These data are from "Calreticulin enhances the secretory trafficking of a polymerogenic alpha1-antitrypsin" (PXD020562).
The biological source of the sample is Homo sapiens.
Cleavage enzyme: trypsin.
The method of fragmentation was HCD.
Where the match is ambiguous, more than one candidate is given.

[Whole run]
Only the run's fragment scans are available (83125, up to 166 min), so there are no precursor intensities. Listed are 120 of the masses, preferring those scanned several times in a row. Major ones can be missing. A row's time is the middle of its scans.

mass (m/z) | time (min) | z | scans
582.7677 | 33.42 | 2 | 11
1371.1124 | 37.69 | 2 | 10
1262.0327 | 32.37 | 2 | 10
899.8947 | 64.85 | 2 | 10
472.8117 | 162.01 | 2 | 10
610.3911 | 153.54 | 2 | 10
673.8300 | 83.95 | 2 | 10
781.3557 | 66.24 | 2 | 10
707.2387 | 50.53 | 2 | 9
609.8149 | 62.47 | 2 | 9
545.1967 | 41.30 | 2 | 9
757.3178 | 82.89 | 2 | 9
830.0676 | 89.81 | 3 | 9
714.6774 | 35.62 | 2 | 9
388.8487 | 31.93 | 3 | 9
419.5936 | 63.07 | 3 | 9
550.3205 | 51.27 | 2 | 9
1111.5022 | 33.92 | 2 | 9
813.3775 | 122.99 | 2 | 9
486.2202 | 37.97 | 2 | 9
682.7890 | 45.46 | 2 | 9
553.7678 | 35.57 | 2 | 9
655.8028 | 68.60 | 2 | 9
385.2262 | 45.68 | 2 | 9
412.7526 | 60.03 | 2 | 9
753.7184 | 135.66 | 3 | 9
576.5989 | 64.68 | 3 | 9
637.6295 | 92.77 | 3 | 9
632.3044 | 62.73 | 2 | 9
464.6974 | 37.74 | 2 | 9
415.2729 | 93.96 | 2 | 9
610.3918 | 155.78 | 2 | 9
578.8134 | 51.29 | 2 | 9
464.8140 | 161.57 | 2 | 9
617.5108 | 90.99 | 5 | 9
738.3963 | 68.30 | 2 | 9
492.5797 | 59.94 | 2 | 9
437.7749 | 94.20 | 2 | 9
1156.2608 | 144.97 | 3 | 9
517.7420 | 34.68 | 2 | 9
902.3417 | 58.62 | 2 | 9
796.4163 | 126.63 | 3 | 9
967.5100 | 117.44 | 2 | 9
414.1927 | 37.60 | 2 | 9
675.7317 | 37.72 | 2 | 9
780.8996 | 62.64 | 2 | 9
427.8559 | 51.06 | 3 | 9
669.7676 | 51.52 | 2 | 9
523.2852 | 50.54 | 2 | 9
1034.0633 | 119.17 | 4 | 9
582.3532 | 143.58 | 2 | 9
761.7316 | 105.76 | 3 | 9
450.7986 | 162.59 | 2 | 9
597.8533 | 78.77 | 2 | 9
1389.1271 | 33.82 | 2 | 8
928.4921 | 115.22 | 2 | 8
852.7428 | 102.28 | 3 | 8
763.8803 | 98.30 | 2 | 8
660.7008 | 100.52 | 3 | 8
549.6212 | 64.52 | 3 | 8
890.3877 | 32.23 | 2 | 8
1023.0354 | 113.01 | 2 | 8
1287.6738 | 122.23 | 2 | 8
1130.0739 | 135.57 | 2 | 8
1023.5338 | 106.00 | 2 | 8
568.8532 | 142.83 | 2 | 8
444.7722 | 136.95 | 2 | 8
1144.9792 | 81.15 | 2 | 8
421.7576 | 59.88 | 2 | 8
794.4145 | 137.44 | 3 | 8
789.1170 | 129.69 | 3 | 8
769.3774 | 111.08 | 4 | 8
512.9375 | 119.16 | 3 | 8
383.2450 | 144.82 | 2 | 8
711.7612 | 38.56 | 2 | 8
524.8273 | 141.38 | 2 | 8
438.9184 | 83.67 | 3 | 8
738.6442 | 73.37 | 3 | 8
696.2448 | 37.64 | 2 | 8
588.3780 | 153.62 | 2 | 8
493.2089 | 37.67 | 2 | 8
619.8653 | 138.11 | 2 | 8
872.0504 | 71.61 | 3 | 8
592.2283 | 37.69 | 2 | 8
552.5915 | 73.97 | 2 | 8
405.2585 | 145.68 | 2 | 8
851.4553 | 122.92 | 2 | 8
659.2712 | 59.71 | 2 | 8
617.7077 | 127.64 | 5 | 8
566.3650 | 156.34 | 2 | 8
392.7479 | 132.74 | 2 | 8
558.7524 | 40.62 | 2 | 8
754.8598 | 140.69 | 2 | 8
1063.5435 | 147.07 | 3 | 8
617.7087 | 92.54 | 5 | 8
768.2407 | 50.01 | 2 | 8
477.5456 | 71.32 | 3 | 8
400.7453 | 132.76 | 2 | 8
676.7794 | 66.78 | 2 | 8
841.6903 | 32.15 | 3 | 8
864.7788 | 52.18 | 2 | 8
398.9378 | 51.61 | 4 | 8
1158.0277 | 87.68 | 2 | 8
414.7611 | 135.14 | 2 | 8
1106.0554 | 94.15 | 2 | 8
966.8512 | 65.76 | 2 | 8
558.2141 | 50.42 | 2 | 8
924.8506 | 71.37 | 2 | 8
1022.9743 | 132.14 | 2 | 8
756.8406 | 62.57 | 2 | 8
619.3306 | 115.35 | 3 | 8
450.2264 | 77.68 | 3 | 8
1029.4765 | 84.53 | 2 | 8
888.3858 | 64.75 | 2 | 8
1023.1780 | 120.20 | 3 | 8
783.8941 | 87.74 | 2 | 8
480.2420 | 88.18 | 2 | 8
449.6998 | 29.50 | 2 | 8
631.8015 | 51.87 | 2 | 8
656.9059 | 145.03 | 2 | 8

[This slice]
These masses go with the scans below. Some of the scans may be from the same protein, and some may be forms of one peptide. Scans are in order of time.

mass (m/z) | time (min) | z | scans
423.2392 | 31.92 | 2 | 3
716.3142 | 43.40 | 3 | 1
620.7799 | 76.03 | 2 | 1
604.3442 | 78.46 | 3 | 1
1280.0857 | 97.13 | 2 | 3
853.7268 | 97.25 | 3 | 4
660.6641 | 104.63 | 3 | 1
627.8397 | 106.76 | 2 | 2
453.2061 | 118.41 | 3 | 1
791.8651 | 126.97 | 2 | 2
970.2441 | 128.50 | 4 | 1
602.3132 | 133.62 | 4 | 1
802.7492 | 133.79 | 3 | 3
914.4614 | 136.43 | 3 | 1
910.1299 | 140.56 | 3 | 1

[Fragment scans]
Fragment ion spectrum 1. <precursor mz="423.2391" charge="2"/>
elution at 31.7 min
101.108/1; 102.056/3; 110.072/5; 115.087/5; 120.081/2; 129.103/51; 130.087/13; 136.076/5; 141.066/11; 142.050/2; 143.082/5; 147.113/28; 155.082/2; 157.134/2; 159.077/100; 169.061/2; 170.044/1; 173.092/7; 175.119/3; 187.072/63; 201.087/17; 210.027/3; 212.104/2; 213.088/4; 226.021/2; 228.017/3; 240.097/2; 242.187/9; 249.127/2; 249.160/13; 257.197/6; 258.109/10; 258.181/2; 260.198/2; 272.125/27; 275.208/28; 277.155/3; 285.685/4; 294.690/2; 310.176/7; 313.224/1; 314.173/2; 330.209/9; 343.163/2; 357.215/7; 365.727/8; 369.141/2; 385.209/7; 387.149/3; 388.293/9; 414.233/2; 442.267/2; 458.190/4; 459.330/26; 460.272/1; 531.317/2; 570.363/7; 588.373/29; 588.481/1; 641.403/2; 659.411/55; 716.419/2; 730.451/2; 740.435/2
Top hit: DAAEAIKK
Estimated probability: 99%
Source protein: Isocitrate dehydrogenase [NADP] cytoplasmic (IDH1, O75874)
Assigned peaks:
imm K	101.108
imm E	102.056
int(AA-CO)	115.087
y1-H2O	129.103
y1-NH3	130.087
int(AA)	143.082
y1	147.113
a2	159.077
b2-H2O	169.061
int(AE-CO)	173.092
b2	187.072
int(AE)	201.087
b3-H2O	240.097
int(IK)	242.187
y2-H2O	257.197
b3	258.109
y2-NH3	258.181
int(AAE)	272.125
y2	275.208
y5-H2O 2+	285.685
y5 2+	294.690
int(AIK)	313.224
int(EAI)	314.173
y6 2+	330.209
int(AAEA)	343.163
y7-NH3 2+	357.215
y7 2+	365.727
b4-H2O	369.141
int(AEAI)	385.209
b4	387.149
y3	388.293
parent-H2O 2+	414.233
int(EAIK)	442.267
b5	458.190
y4	459.330
y5-H2O	570.363
y5	588.373
y6-H2O	641.403
y6	659.411
y7	730.451

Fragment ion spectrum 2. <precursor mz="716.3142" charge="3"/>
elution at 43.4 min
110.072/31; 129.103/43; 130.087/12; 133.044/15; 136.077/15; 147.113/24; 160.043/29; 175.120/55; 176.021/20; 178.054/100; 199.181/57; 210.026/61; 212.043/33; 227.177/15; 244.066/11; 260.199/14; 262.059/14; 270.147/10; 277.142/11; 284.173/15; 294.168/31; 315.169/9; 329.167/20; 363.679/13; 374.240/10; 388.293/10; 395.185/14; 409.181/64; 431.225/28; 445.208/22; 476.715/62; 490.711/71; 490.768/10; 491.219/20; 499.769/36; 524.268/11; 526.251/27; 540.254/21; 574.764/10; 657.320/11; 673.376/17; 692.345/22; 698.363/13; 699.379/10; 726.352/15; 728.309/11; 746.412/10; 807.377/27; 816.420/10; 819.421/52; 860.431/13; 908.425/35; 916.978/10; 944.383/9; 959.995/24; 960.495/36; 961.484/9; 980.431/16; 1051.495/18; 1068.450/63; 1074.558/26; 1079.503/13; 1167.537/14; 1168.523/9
Top hit: HRHPEC(cam)YVC(cam)TDC(cam)GTNLK
Estimated probability: 99%
Source protein: PDZ and LIM domain protein 1 (PDLIM1, O00151)
Assigned peaks:
imm H	110.072
y1-H2O	129.103
y1-NH3	130.087
imm C(cam)	133.044
imm Y	136.077
y1	147.113
y2	260.199
b2-NH3	277.142
b2	294.168
b5 2+	329.167
y3	374.240
y7-H2O 2+	395.185
b6 2+	409.181
b3	431.225
b7 2+	490.711
b8 2+	540.254
b5	657.320
y6	692.345
b11 2+	728.309
y7	807.377
y8	908.425
b15 2+	944.383
b7	980.431
a8	1051.495
y9	1068.450
b8	1079.503
y10	1167.537

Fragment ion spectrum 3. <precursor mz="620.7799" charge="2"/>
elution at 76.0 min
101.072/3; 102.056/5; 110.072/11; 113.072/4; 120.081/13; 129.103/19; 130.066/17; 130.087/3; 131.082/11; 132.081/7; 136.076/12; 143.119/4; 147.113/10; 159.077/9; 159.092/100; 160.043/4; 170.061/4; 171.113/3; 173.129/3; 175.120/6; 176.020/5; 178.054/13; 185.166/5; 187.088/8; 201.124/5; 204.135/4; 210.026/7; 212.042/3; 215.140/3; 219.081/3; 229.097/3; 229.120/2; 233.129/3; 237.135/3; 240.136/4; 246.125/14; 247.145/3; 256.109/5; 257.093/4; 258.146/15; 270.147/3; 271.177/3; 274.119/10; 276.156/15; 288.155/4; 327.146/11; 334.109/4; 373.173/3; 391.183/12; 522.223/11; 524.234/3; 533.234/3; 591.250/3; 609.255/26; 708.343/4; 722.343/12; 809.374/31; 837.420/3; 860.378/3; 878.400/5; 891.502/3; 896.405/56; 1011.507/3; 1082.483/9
Top hit: ASWSSLSMDEK
Estimated probability: 99%
Source protein: Cytochrome c oxidase subunit 4 isoform 1, mitochondrial (COX4I1, P13073)
Assigned peaks:
imm E	102.056
y1-H2O	129.103
y1-NH3	130.087
a2	131.082
y1	147.113
b2	159.077
imm W	159.092
int(SL-CO)	173.129
int(SL)	201.124
int(SM)	219.081
int(SW-CO)	246.125
int(SW-H2O)	256.109
y2-H2O	258.146
int(SSL-H2O)	270.147
int(SW)	274.119
y2	276.156
int(SSL)	288.155
b3-H2O	327.146
int(SMD)	334.109
y3-H2O	373.173
y3	391.183
y4	522.223
y9-NH3 2+	533.234
y5-H2O	591.250
y5	609.255
y6	722.343
y7	809.374
y8-H2O	878.400
y8	896.405
y9	1082.483

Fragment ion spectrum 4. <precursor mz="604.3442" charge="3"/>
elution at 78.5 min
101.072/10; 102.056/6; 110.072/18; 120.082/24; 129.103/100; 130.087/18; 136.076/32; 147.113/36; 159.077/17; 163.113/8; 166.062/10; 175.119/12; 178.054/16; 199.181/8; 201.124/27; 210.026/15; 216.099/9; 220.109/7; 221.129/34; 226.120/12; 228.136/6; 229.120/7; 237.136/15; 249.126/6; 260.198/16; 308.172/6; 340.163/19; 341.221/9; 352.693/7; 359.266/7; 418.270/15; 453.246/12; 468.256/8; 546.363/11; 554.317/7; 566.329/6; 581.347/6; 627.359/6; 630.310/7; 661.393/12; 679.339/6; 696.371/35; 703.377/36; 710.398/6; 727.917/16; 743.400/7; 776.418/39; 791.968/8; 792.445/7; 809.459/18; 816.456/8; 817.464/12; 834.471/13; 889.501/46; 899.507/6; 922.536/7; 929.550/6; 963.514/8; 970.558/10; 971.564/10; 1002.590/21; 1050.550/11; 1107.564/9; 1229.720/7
Top hit: DLKPQNLLIDDKGTIK
Estimated probability: 90%
Source protein: Cyclin-dependent kinase 1 (CDK1, P06493)
Assigned peaks:
imm Q	101.072
y1-H2O	129.103
y1-NH3	130.087
y1	147.113
a2	201.124
b2	229.120
y2	260.198
int(PQN)	340.163
int(NLL)	341.221
y4	418.270
int(PQNL)	453.246
int(KPQN)	468.256
y5	546.363
int(PQNLL)	566.329
y6	661.393
b6-NH3	679.339
b6	696.371
y13 2+	727.917
y7	776.418
y14 2+	791.968
b7	809.459
y8	889.501
b8	922.536
y9	1002.590
y11	1229.720

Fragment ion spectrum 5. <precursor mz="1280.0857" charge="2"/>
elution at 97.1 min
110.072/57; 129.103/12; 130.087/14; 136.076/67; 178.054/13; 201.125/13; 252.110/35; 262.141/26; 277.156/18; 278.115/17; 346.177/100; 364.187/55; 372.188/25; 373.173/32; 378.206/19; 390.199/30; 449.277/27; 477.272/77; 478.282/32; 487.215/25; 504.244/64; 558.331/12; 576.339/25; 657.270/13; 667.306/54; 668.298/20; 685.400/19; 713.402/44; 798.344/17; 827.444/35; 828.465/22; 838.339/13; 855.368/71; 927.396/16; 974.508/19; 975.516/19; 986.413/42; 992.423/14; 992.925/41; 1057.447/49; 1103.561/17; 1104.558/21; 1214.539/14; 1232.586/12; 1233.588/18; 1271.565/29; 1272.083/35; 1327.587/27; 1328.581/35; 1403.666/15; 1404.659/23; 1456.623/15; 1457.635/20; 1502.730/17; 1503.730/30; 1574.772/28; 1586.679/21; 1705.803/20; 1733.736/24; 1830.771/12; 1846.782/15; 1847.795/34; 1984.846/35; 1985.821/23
Top hit: VTYLVHNFEEGGGVAMGMYNQDK
Estimated probability: 99%
Source protein: Isocitrate dehydrogenase [NADP] cytoplasmic (IDH1, O75874)
Assigned peaks:
imm H	110.072
y1-H2O	129.103
y1-NH3	130.087
imm Y	136.076
b2	201.125
int(HN)	252.110
y2	262.141
int(YL)	277.156
int(YN)	278.115
b3-H2O	346.177
b3	364.187
y3-H2O	372.188
y3-NH3	373.173
int(TYL)	378.206
y3	390.199
a4	449.277
b4	477.272
y4-NH3	487.215
y4	504.244
b5-H2O	558.331
b5	576.339
y5	667.306
b6	713.402
y6	798.344
b7	827.444
y7-NH3	838.339
y7	855.368
b8	974.508
b8 M+1	975.516
y8	986.413
y18 2+	992.423
y9	1057.447
b9	1103.561
b9 M+1	1104.558
b10	1232.586
b10 M+1	1233.588
parent-NH3 2+	1271.565
y13	1327.587
y13 M+1	1328.581
b13	1403.666
b13 M+1	1404.659
y14	1456.623
y14 M+1	1457.635
b14	1502.730
b14 M+1	1503.730
y17	1846.782

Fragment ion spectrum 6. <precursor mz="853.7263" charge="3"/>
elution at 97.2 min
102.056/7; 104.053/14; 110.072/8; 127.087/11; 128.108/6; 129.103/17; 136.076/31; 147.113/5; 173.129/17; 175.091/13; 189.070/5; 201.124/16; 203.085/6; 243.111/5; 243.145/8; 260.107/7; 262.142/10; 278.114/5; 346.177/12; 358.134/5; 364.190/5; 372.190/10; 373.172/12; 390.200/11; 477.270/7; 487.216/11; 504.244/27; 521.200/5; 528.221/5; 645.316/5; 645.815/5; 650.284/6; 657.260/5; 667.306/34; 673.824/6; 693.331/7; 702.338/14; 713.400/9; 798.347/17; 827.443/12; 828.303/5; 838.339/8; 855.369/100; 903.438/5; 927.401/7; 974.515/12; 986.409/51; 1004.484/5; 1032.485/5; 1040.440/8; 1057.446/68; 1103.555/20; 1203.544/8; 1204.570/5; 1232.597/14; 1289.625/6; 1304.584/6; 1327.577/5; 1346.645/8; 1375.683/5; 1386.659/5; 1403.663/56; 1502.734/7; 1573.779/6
The same neutral mass as scan 5, at another charge and at about the same time. The peaks in common include scan 5's y3, y4, y5, y6, y7, y8, y9 and y13.
Top hit: VTYLVHNFEEGGGVAMGMYNQDK
Estimated probability: 99%
Source protein: Isocitrate dehydrogenase [NADP] cytoplasmic (IDH1, O75874)
Assigned peaks:
imm E	102.056
imm M	104.053
imm H	110.072
y1-H2O	129.103
imm Y	136.076
y1	147.113
a2	173.129
int(AM-CO)	175.091
int(MG)	189.070
b2	201.124
int(AM)	203.085
int(NQ)	243.111
int(AMG)	260.107
y2	262.142
int(YN)	278.114
b3-H2O	346.177
int(NQD)	358.134
b3	364.190
y3-H2O	372.190
y3-NH3	373.172
y3	390.200
b4	477.270
y4-NH3	487.216
y4	504.244
int(YNQD)	521.200
int(HNFE)	528.221
b11 2+	645.316
b11 2+ M+1	645.815
y5-NH3	650.284
y5	667.306
b12 2+	673.824
b13-H2O 2+	693.331
b13 2+	702.338
b6	713.400
y6	798.347
b7	827.443
y7-NH3	838.339
y7	855.369
b8	974.515
y8	986.409
y9	1057.446
b9	1103.555
b10	1232.597
b11	1289.625
y13	1327.577
b12	1346.645
b13	1403.663
b14	1502.734
b15	1573.779

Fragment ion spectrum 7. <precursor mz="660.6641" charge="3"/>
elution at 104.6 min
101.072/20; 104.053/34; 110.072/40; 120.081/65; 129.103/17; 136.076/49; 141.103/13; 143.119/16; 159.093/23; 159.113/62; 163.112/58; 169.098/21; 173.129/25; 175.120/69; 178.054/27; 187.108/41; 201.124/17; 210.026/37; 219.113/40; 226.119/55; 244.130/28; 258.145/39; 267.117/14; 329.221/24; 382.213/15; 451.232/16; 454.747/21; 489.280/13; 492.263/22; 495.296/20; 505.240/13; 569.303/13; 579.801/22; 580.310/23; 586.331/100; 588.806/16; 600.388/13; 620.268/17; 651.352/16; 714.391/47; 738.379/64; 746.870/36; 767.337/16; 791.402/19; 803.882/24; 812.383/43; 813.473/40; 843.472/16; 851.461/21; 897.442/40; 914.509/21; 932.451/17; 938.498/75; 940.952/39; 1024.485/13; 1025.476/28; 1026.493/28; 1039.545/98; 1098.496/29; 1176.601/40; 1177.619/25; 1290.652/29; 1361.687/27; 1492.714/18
Top hit: VSGLMMANHTSISSLFER
Estimated probability: 90%
Source protein: Tubulin gamma-1 chain (TUBG1, P23258)
Assigned peaks:
imm M	104.053
imm H	110.072
imm F	120.081
a2	159.113
b2-H2O	169.098
int(SI-CO)	173.129
y1	175.120
b2	187.108
int(SI)	201.124
y3 2+	226.119
b3	244.130
int(SGL)	258.145
y3	451.232
y10-H2O 2+	579.801
y10 2+	588.806
y5	651.352
y6	738.379
y13 2+	746.870
y14-NH3 2+	803.882
y14 2+	812.383
y7	851.461
y16 2+	897.442
y17-NH3 2+	932.451
y8	938.498
y17 2+	940.952
b10-H2O	1024.485
y9	1039.545
y10	1176.601
y11	1290.652
y12	1361.687
y13	1492.714

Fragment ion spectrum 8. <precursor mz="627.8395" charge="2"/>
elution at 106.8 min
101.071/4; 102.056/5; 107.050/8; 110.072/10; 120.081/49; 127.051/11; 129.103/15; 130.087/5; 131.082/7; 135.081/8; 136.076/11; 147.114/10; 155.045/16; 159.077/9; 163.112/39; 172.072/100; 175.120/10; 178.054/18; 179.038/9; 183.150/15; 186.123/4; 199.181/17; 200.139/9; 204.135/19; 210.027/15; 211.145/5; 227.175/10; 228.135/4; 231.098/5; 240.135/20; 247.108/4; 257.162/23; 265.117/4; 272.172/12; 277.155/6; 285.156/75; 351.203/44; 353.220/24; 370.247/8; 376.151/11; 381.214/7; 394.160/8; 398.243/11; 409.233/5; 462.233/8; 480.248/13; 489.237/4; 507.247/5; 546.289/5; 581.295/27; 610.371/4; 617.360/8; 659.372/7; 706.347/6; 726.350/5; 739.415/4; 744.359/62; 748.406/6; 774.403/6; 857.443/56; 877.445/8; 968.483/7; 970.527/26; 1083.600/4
Top hit: GNLLIYTEFGK
Estimated probability: 99%
Source protein: Homogentisate 1,2-dioxygenase (HGD, Q93099)
Assigned peaks:
imm E	102.056
imm F	120.081
y1-H2O	129.103
y1-NH3	130.087
imm Y	136.076
y1	147.114
b2-NH3	155.045
b2	172.072
y2-H2O	186.123
int(LL-CO)	199.181
int(NL-CO)	200.139
y2	204.135
int(LL)	227.175
int(NL)	228.135
int(TE)	231.098
int(YT-H2O)	247.108
a3	257.162
int(YT)	265.117
int(IY)	277.155
b3	285.156
y3	351.203
a4	370.247
int(YTE-H2O)	376.151
b4-NH3	381.214
int(YTE)	394.160
b4	398.243
y4-H2O	462.233
y4	480.248
int(IYTE)	507.247
y5	581.295
y6-H2O	726.350
y6	744.359
y7	857.443
y8	970.527

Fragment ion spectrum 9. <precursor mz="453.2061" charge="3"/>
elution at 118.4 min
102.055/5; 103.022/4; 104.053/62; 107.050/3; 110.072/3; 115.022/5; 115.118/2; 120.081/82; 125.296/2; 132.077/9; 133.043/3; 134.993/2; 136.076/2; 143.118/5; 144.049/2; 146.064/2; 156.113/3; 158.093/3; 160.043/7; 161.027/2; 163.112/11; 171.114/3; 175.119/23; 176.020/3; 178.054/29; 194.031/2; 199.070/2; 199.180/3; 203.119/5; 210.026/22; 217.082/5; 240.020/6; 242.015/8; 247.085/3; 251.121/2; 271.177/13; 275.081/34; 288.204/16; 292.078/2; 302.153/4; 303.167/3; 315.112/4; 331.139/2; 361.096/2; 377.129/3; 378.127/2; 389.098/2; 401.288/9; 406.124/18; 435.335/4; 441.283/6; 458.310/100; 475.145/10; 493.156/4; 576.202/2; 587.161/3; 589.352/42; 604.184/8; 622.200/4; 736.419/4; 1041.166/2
Top hit: NC(cam)MSEFMGLIR
Estimated probability: 99%
Source protein: Homogentisate 1,2-dioxygenase (HGD, Q93099)
Assigned peaks:
imm E	102.055
imm M	104.053
imm F	120.081
imm C(cam)	133.043
int(GL-CO)	143.118
y1-NH3	158.093
int(GL)	171.114
y1	175.119
int(SE-H2O)	199.070
int(SE)	217.082
a2	247.085
y2-NH3	271.177
b2	275.081
y2	288.204
int(C(cam)M)	292.078
int(MGL)	302.153
a3	378.127
b3-NH3	389.098
y3	401.288
b3	406.124
y4-NH3	441.283
y4	458.310
b4-H2O	475.145
b4	493.156
y5	589.352
b5-H2O	604.184
b5	622.200
y6	736.419

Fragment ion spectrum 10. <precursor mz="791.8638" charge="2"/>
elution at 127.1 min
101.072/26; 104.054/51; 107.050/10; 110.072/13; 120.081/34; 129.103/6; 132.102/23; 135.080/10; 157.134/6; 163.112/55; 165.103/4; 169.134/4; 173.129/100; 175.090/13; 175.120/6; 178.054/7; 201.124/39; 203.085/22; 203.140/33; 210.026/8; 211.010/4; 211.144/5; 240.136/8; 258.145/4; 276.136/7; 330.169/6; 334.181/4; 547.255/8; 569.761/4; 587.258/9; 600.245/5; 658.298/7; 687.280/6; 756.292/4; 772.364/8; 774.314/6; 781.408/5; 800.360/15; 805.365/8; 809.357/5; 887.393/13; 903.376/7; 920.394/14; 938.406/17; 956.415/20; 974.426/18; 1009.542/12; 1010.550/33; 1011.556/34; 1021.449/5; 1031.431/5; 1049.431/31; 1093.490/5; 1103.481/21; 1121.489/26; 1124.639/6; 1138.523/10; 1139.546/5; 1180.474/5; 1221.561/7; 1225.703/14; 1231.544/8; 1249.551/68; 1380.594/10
Top hit: SIEDFAHSSFQMAL
Estimated probability: 99%
Source protein: Isocitrate dehydrogenase [NADP] cytoplasmic (IDH1, O75874)
Assigned peaks:
imm Q	101.072
imm M	104.054
imm H	110.072
imm F	120.081
y1	132.102
a2	173.129
int(MA-CO)	175.090
b2	201.124
int(MA)	203.085
y2	203.140
int(FQ)	276.136
b3	330.169
y3	334.181
a7	772.364
b7	800.360
b8	887.393
b9-H2O	956.415
b9	974.426
b10-H2O	1103.481
b10	1121.489
a11	1221.561
b11-H2O	1231.544
b11	1249.551
b12	1380.594

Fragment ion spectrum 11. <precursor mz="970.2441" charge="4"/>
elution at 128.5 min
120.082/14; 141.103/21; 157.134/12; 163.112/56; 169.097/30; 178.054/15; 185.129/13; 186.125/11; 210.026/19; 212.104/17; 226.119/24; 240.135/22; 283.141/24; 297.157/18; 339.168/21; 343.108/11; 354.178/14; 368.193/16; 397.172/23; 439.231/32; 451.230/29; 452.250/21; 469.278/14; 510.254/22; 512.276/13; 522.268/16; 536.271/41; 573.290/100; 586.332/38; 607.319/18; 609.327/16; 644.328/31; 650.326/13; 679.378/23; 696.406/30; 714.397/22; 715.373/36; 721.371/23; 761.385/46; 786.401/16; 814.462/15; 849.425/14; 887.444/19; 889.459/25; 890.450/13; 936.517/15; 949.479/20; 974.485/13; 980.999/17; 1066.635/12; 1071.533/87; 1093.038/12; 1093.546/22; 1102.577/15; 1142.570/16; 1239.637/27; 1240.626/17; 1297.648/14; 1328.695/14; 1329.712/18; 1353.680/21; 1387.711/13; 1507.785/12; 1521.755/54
Top hit: no peptide assigned

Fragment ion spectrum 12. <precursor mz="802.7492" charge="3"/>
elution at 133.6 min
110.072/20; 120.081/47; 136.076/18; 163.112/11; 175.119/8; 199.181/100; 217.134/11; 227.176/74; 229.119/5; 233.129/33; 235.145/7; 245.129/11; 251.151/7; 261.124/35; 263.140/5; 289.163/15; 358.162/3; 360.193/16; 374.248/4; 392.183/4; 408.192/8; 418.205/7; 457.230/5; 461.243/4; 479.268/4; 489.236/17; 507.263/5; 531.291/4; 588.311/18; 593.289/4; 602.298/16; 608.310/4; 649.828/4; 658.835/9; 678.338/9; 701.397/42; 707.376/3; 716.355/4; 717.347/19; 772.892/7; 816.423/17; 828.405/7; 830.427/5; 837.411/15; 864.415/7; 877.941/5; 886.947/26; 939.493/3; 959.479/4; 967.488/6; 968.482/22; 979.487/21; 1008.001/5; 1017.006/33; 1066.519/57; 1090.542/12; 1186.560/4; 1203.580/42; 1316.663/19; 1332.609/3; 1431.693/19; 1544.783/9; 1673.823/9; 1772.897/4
Top hit: LIFPYVELDLHSYDLGIENR
Estimated probability: 99%
Source protein: Isocitrate dehydrogenase [NADP] cytoplasmic (IDH1, O75874)
Assigned peaks:
imm H	110.072
imm F	120.081
imm Y	136.076
y1	175.119
a2	199.181
int(FP-CO)	217.134
b2	227.176
int(VE)	229.119
int(PY-CO)	233.129
int(YV-CO)	235.145
int(FP)	245.129
int(LH)	251.151
int(PY)	261.124
int(YV)	263.140
y2	289.163
int(ELD)	358.162
int(PYV)	360.193
b3	374.248
int(YVE)	392.183
int(FPY)	408.192
y3	418.205
int(VELD)	457.230
int(PYVE)	489.236
int(FPYV)	507.263
y4	531.291
y5	588.311
y10-H2O 2+	593.289
y10 2+	602.298
y11-H2O 2+	649.828
y11 2+	658.835
y17 3+	678.338
y6	701.397
y12 2+	716.355
int(PYVELD)	717.347
y13 2+	772.892
y7	816.423
y14-H2O 2+	828.405
y14 2+	837.411
y15-H2O 2+	877.941
y15 2+	886.947
y16-H2O 2+	959.479
y16 2+	968.482
y8	979.487
y17-H2O 2+	1008.001
y17 2+	1017.006
y9	1066.519
y18 2+	1090.542
y10-NH3	1186.560
y10	1203.580
y11	1316.663
y12	1431.693
y13	1544.783
y14	1673.823
y15	1772.897

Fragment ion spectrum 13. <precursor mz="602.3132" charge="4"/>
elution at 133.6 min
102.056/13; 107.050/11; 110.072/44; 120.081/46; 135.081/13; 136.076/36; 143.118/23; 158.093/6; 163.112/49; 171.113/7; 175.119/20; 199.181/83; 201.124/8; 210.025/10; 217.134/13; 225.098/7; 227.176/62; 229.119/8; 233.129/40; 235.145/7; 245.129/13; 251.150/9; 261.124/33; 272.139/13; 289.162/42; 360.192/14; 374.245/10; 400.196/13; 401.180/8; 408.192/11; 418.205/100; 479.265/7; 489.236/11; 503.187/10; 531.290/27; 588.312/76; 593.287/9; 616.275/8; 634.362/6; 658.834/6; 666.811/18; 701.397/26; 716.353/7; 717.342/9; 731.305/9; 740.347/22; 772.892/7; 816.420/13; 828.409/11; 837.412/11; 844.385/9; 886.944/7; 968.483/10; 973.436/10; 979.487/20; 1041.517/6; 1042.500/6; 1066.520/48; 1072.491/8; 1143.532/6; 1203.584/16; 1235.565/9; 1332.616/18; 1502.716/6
Same neutral mass as scan 12, at another charge and at about the same time. Recurring here: scan 12's y9, y10, y11 2+, y12 2+, y13 2+, y14 2+, y15 2+ and y16 2+.
Top hit: LIFPYVELDLHSYDLGIENR
Estimated probability: 99%
Source protein: Isocitrate dehydrogenase [NADP] cytoplasmic (IDH1, O75874)
Assigned peaks:
imm E	102.056
imm H	110.072
imm F	120.081
imm Y	136.076
int(LG-CO)	143.118
y1-NH3	158.093
int(LG)	171.113
y1	175.119
a2	199.181
int(VE-CO)	201.124
int(FP-CO)	217.134
int(HS)	225.098
b2	227.176
int(VE)	229.119
int(PY-CO)	233.129
int(FP)	245.129
int(LH)	251.150
int(PY)	261.124
y2-NH3	272.139
y2	289.162
int(PYV)	360.192
b3	374.245
y3-H2O	400.196
y3-NH3	401.180
int(FPY)	408.192
y3	418.205
int(LDLH)	479.265
int(PYVE)	489.236
int(HSYD)	503.187
y4	531.290
y5	588.312
y10-H2O 2+	593.287
b5	634.362
y11 2+	658.834
y6	701.397
y12 2+	716.353
y13 2+	772.892
y7	816.420
y14-H2O 2+	828.409
y14 2+	837.412
y15 2+	886.944
y16 2+	968.483
y8	979.487
y9	1066.520
y10	1203.584

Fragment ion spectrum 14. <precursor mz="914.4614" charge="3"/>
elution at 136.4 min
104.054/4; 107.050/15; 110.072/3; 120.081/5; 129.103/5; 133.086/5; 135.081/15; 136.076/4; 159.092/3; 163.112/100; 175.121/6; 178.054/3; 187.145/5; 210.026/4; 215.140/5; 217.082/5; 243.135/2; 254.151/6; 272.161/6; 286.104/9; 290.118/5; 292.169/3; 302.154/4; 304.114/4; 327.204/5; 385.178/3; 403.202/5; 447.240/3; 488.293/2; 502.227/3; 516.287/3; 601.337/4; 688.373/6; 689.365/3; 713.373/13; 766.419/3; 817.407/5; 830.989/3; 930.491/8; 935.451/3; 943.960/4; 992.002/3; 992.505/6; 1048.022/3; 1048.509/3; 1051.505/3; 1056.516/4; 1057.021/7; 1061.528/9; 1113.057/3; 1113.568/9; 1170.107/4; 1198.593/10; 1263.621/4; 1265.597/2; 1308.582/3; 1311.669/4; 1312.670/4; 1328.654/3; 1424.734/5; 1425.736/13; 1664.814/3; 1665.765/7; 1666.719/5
Top hit: ITGMLLEIDNSELLHMLESPESLR as its M+1 isotope
Estimated probability: 25%
Other possibilities: ITGMLLEIDN(deam)SELLHMLESPESLR (15%)
Source protein: Polyadenylate-binding protein 1 (PABPC1, P11940) (or a close relative), if the peptide is right
Assigned peaks, assuming the first:
imm M	104.054
imm H	110.072
y1	175.121
a2	187.145
b2	215.140
b3-H2O	254.151
b3	272.161
int(TGM)	290.118
y5-H2O 2+	292.169
int(GML)	302.154
b4	403.202
a5	488.293
b5	516.287
y5	601.337
y6	688.373
y7	817.407
y8	930.491
y16 2+	935.451
y17 2+	992.002
y17 2+ M+1	992.505
y18-NH3 2+	1048.022
y18 2+	1056.516
y18 2+ M+1	1057.021
y9	1061.528
y19 2+	1113.057
y19 2+ M+1	1113.568
y10	1198.593
y22 2+	1263.621
y11	1311.669
y11 M+1	1312.670
y12	1424.734
y12 M+1	1425.736

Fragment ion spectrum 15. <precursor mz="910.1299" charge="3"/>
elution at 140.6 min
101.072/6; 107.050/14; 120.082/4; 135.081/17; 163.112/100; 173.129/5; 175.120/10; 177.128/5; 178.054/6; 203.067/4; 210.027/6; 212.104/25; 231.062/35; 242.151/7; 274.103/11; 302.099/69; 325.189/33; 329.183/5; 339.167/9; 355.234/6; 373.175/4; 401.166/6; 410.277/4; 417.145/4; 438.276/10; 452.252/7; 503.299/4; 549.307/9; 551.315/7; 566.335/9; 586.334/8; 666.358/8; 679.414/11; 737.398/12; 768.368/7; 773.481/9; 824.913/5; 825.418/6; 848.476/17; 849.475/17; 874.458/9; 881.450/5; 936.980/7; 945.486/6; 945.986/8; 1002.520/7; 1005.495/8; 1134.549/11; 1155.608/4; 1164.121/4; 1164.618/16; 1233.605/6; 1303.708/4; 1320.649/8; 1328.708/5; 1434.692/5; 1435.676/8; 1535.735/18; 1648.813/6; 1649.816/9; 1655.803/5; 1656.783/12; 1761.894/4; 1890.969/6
Top hit: DDAVPNLIQLITNSVEMHAYTVQR as its M+1 isotope
Estimated probability: 60%
Other possibilities: DDAVPNLIQ(deam)LITNSVEMHAYTVQR (20%); DDAVPN(deam)LIQLITNSVEMHAYTVQR (10%)
Source protein: AP-1 complex subunit gamma-1 (AP1G1, O43747)
Assigned peaks, assuming the first:
imm Q	101.072
y1	175.120
a2	203.067
b2	231.062
a3	274.103
b3	302.099
int(PNL)	325.189
int(ITN)	329.183
int(LIQ)	355.234
a4	373.175
b4	401.166
int(PNLI)	438.276
y4	503.299
int(PNLIQ)	566.335
y5	666.358
int(PNLIQL)	679.414
y6	737.398
y13 2+	768.368
y14 2+	824.913
y14 2+ M+1	825.418
y7	874.458
y15 2+	881.450
y16-NH3 2+	936.980
y16 2+	945.486
y16 2+ M+1	945.986
y8	1005.495
y9	1134.549
y20-NH3 2+	1155.608
y20 2+	1164.121
y20 2+ M+1	1164.618
y10	1233.605
y11	1320.649
y12	1434.692
y13	1535.735
y14	1648.813
y14 M+1	1649.816
y15	1761.894

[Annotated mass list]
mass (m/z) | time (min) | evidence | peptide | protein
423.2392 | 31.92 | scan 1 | DAAEAIKK | IDH1
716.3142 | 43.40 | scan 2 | HRHPEC(cam)YVC(cam)TDC(cam)GTNLK | PDLIM1
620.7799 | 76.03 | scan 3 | ASWSSLSMDEK | COX4I1
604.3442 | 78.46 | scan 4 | DLKPQNLLIDDKGTIK | CDK1
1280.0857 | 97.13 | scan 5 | VTYLVHNFEEGGGVAMGMYNQDK | IDH1
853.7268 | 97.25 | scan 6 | VTYLVHNFEEGGGVAMGMYNQDK | IDH1
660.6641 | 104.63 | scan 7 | VSGLMMANHTSISSLFER | TUBG1
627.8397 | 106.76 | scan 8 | GNLLIYTEFGK | HGD
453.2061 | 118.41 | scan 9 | NC(cam)MSEFMGLIR | HGD
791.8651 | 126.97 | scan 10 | SIEDFAHSSFQMAL | IDH1
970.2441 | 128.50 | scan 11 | unassigned | -
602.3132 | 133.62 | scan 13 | LIFPYVELDLHSYDLGIENR | IDH1
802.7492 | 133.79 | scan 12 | LIFPYVELDLHSYDLGIENR | IDH1
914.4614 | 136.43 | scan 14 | ITGMLLEIDNSELLHMLESPESLR as its M+1 isotope (only a guess) | PABPC1 (or a close relative), if the peptide is right
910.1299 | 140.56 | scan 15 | DDAVPNLIQLITNSVEMHAYTVQR as its M+1 isotope (modification uncertain) | AP1G1

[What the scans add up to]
- Scans 1, 5, 6, 10, 12 and 13: 4 peptides of Isocitrate dehydrogenase [NADP] cytoplasmic (IDH1, O75874). These scans cover residues 30-49, 59-66 and 165-201 of its 414 residues.
- Scans 8 and 9: 2 peptides of Homogentisate 1,2-dioxygenase (HGD, Q93099). These scans cover residues 161-171 and 337-347 of its 445 residues.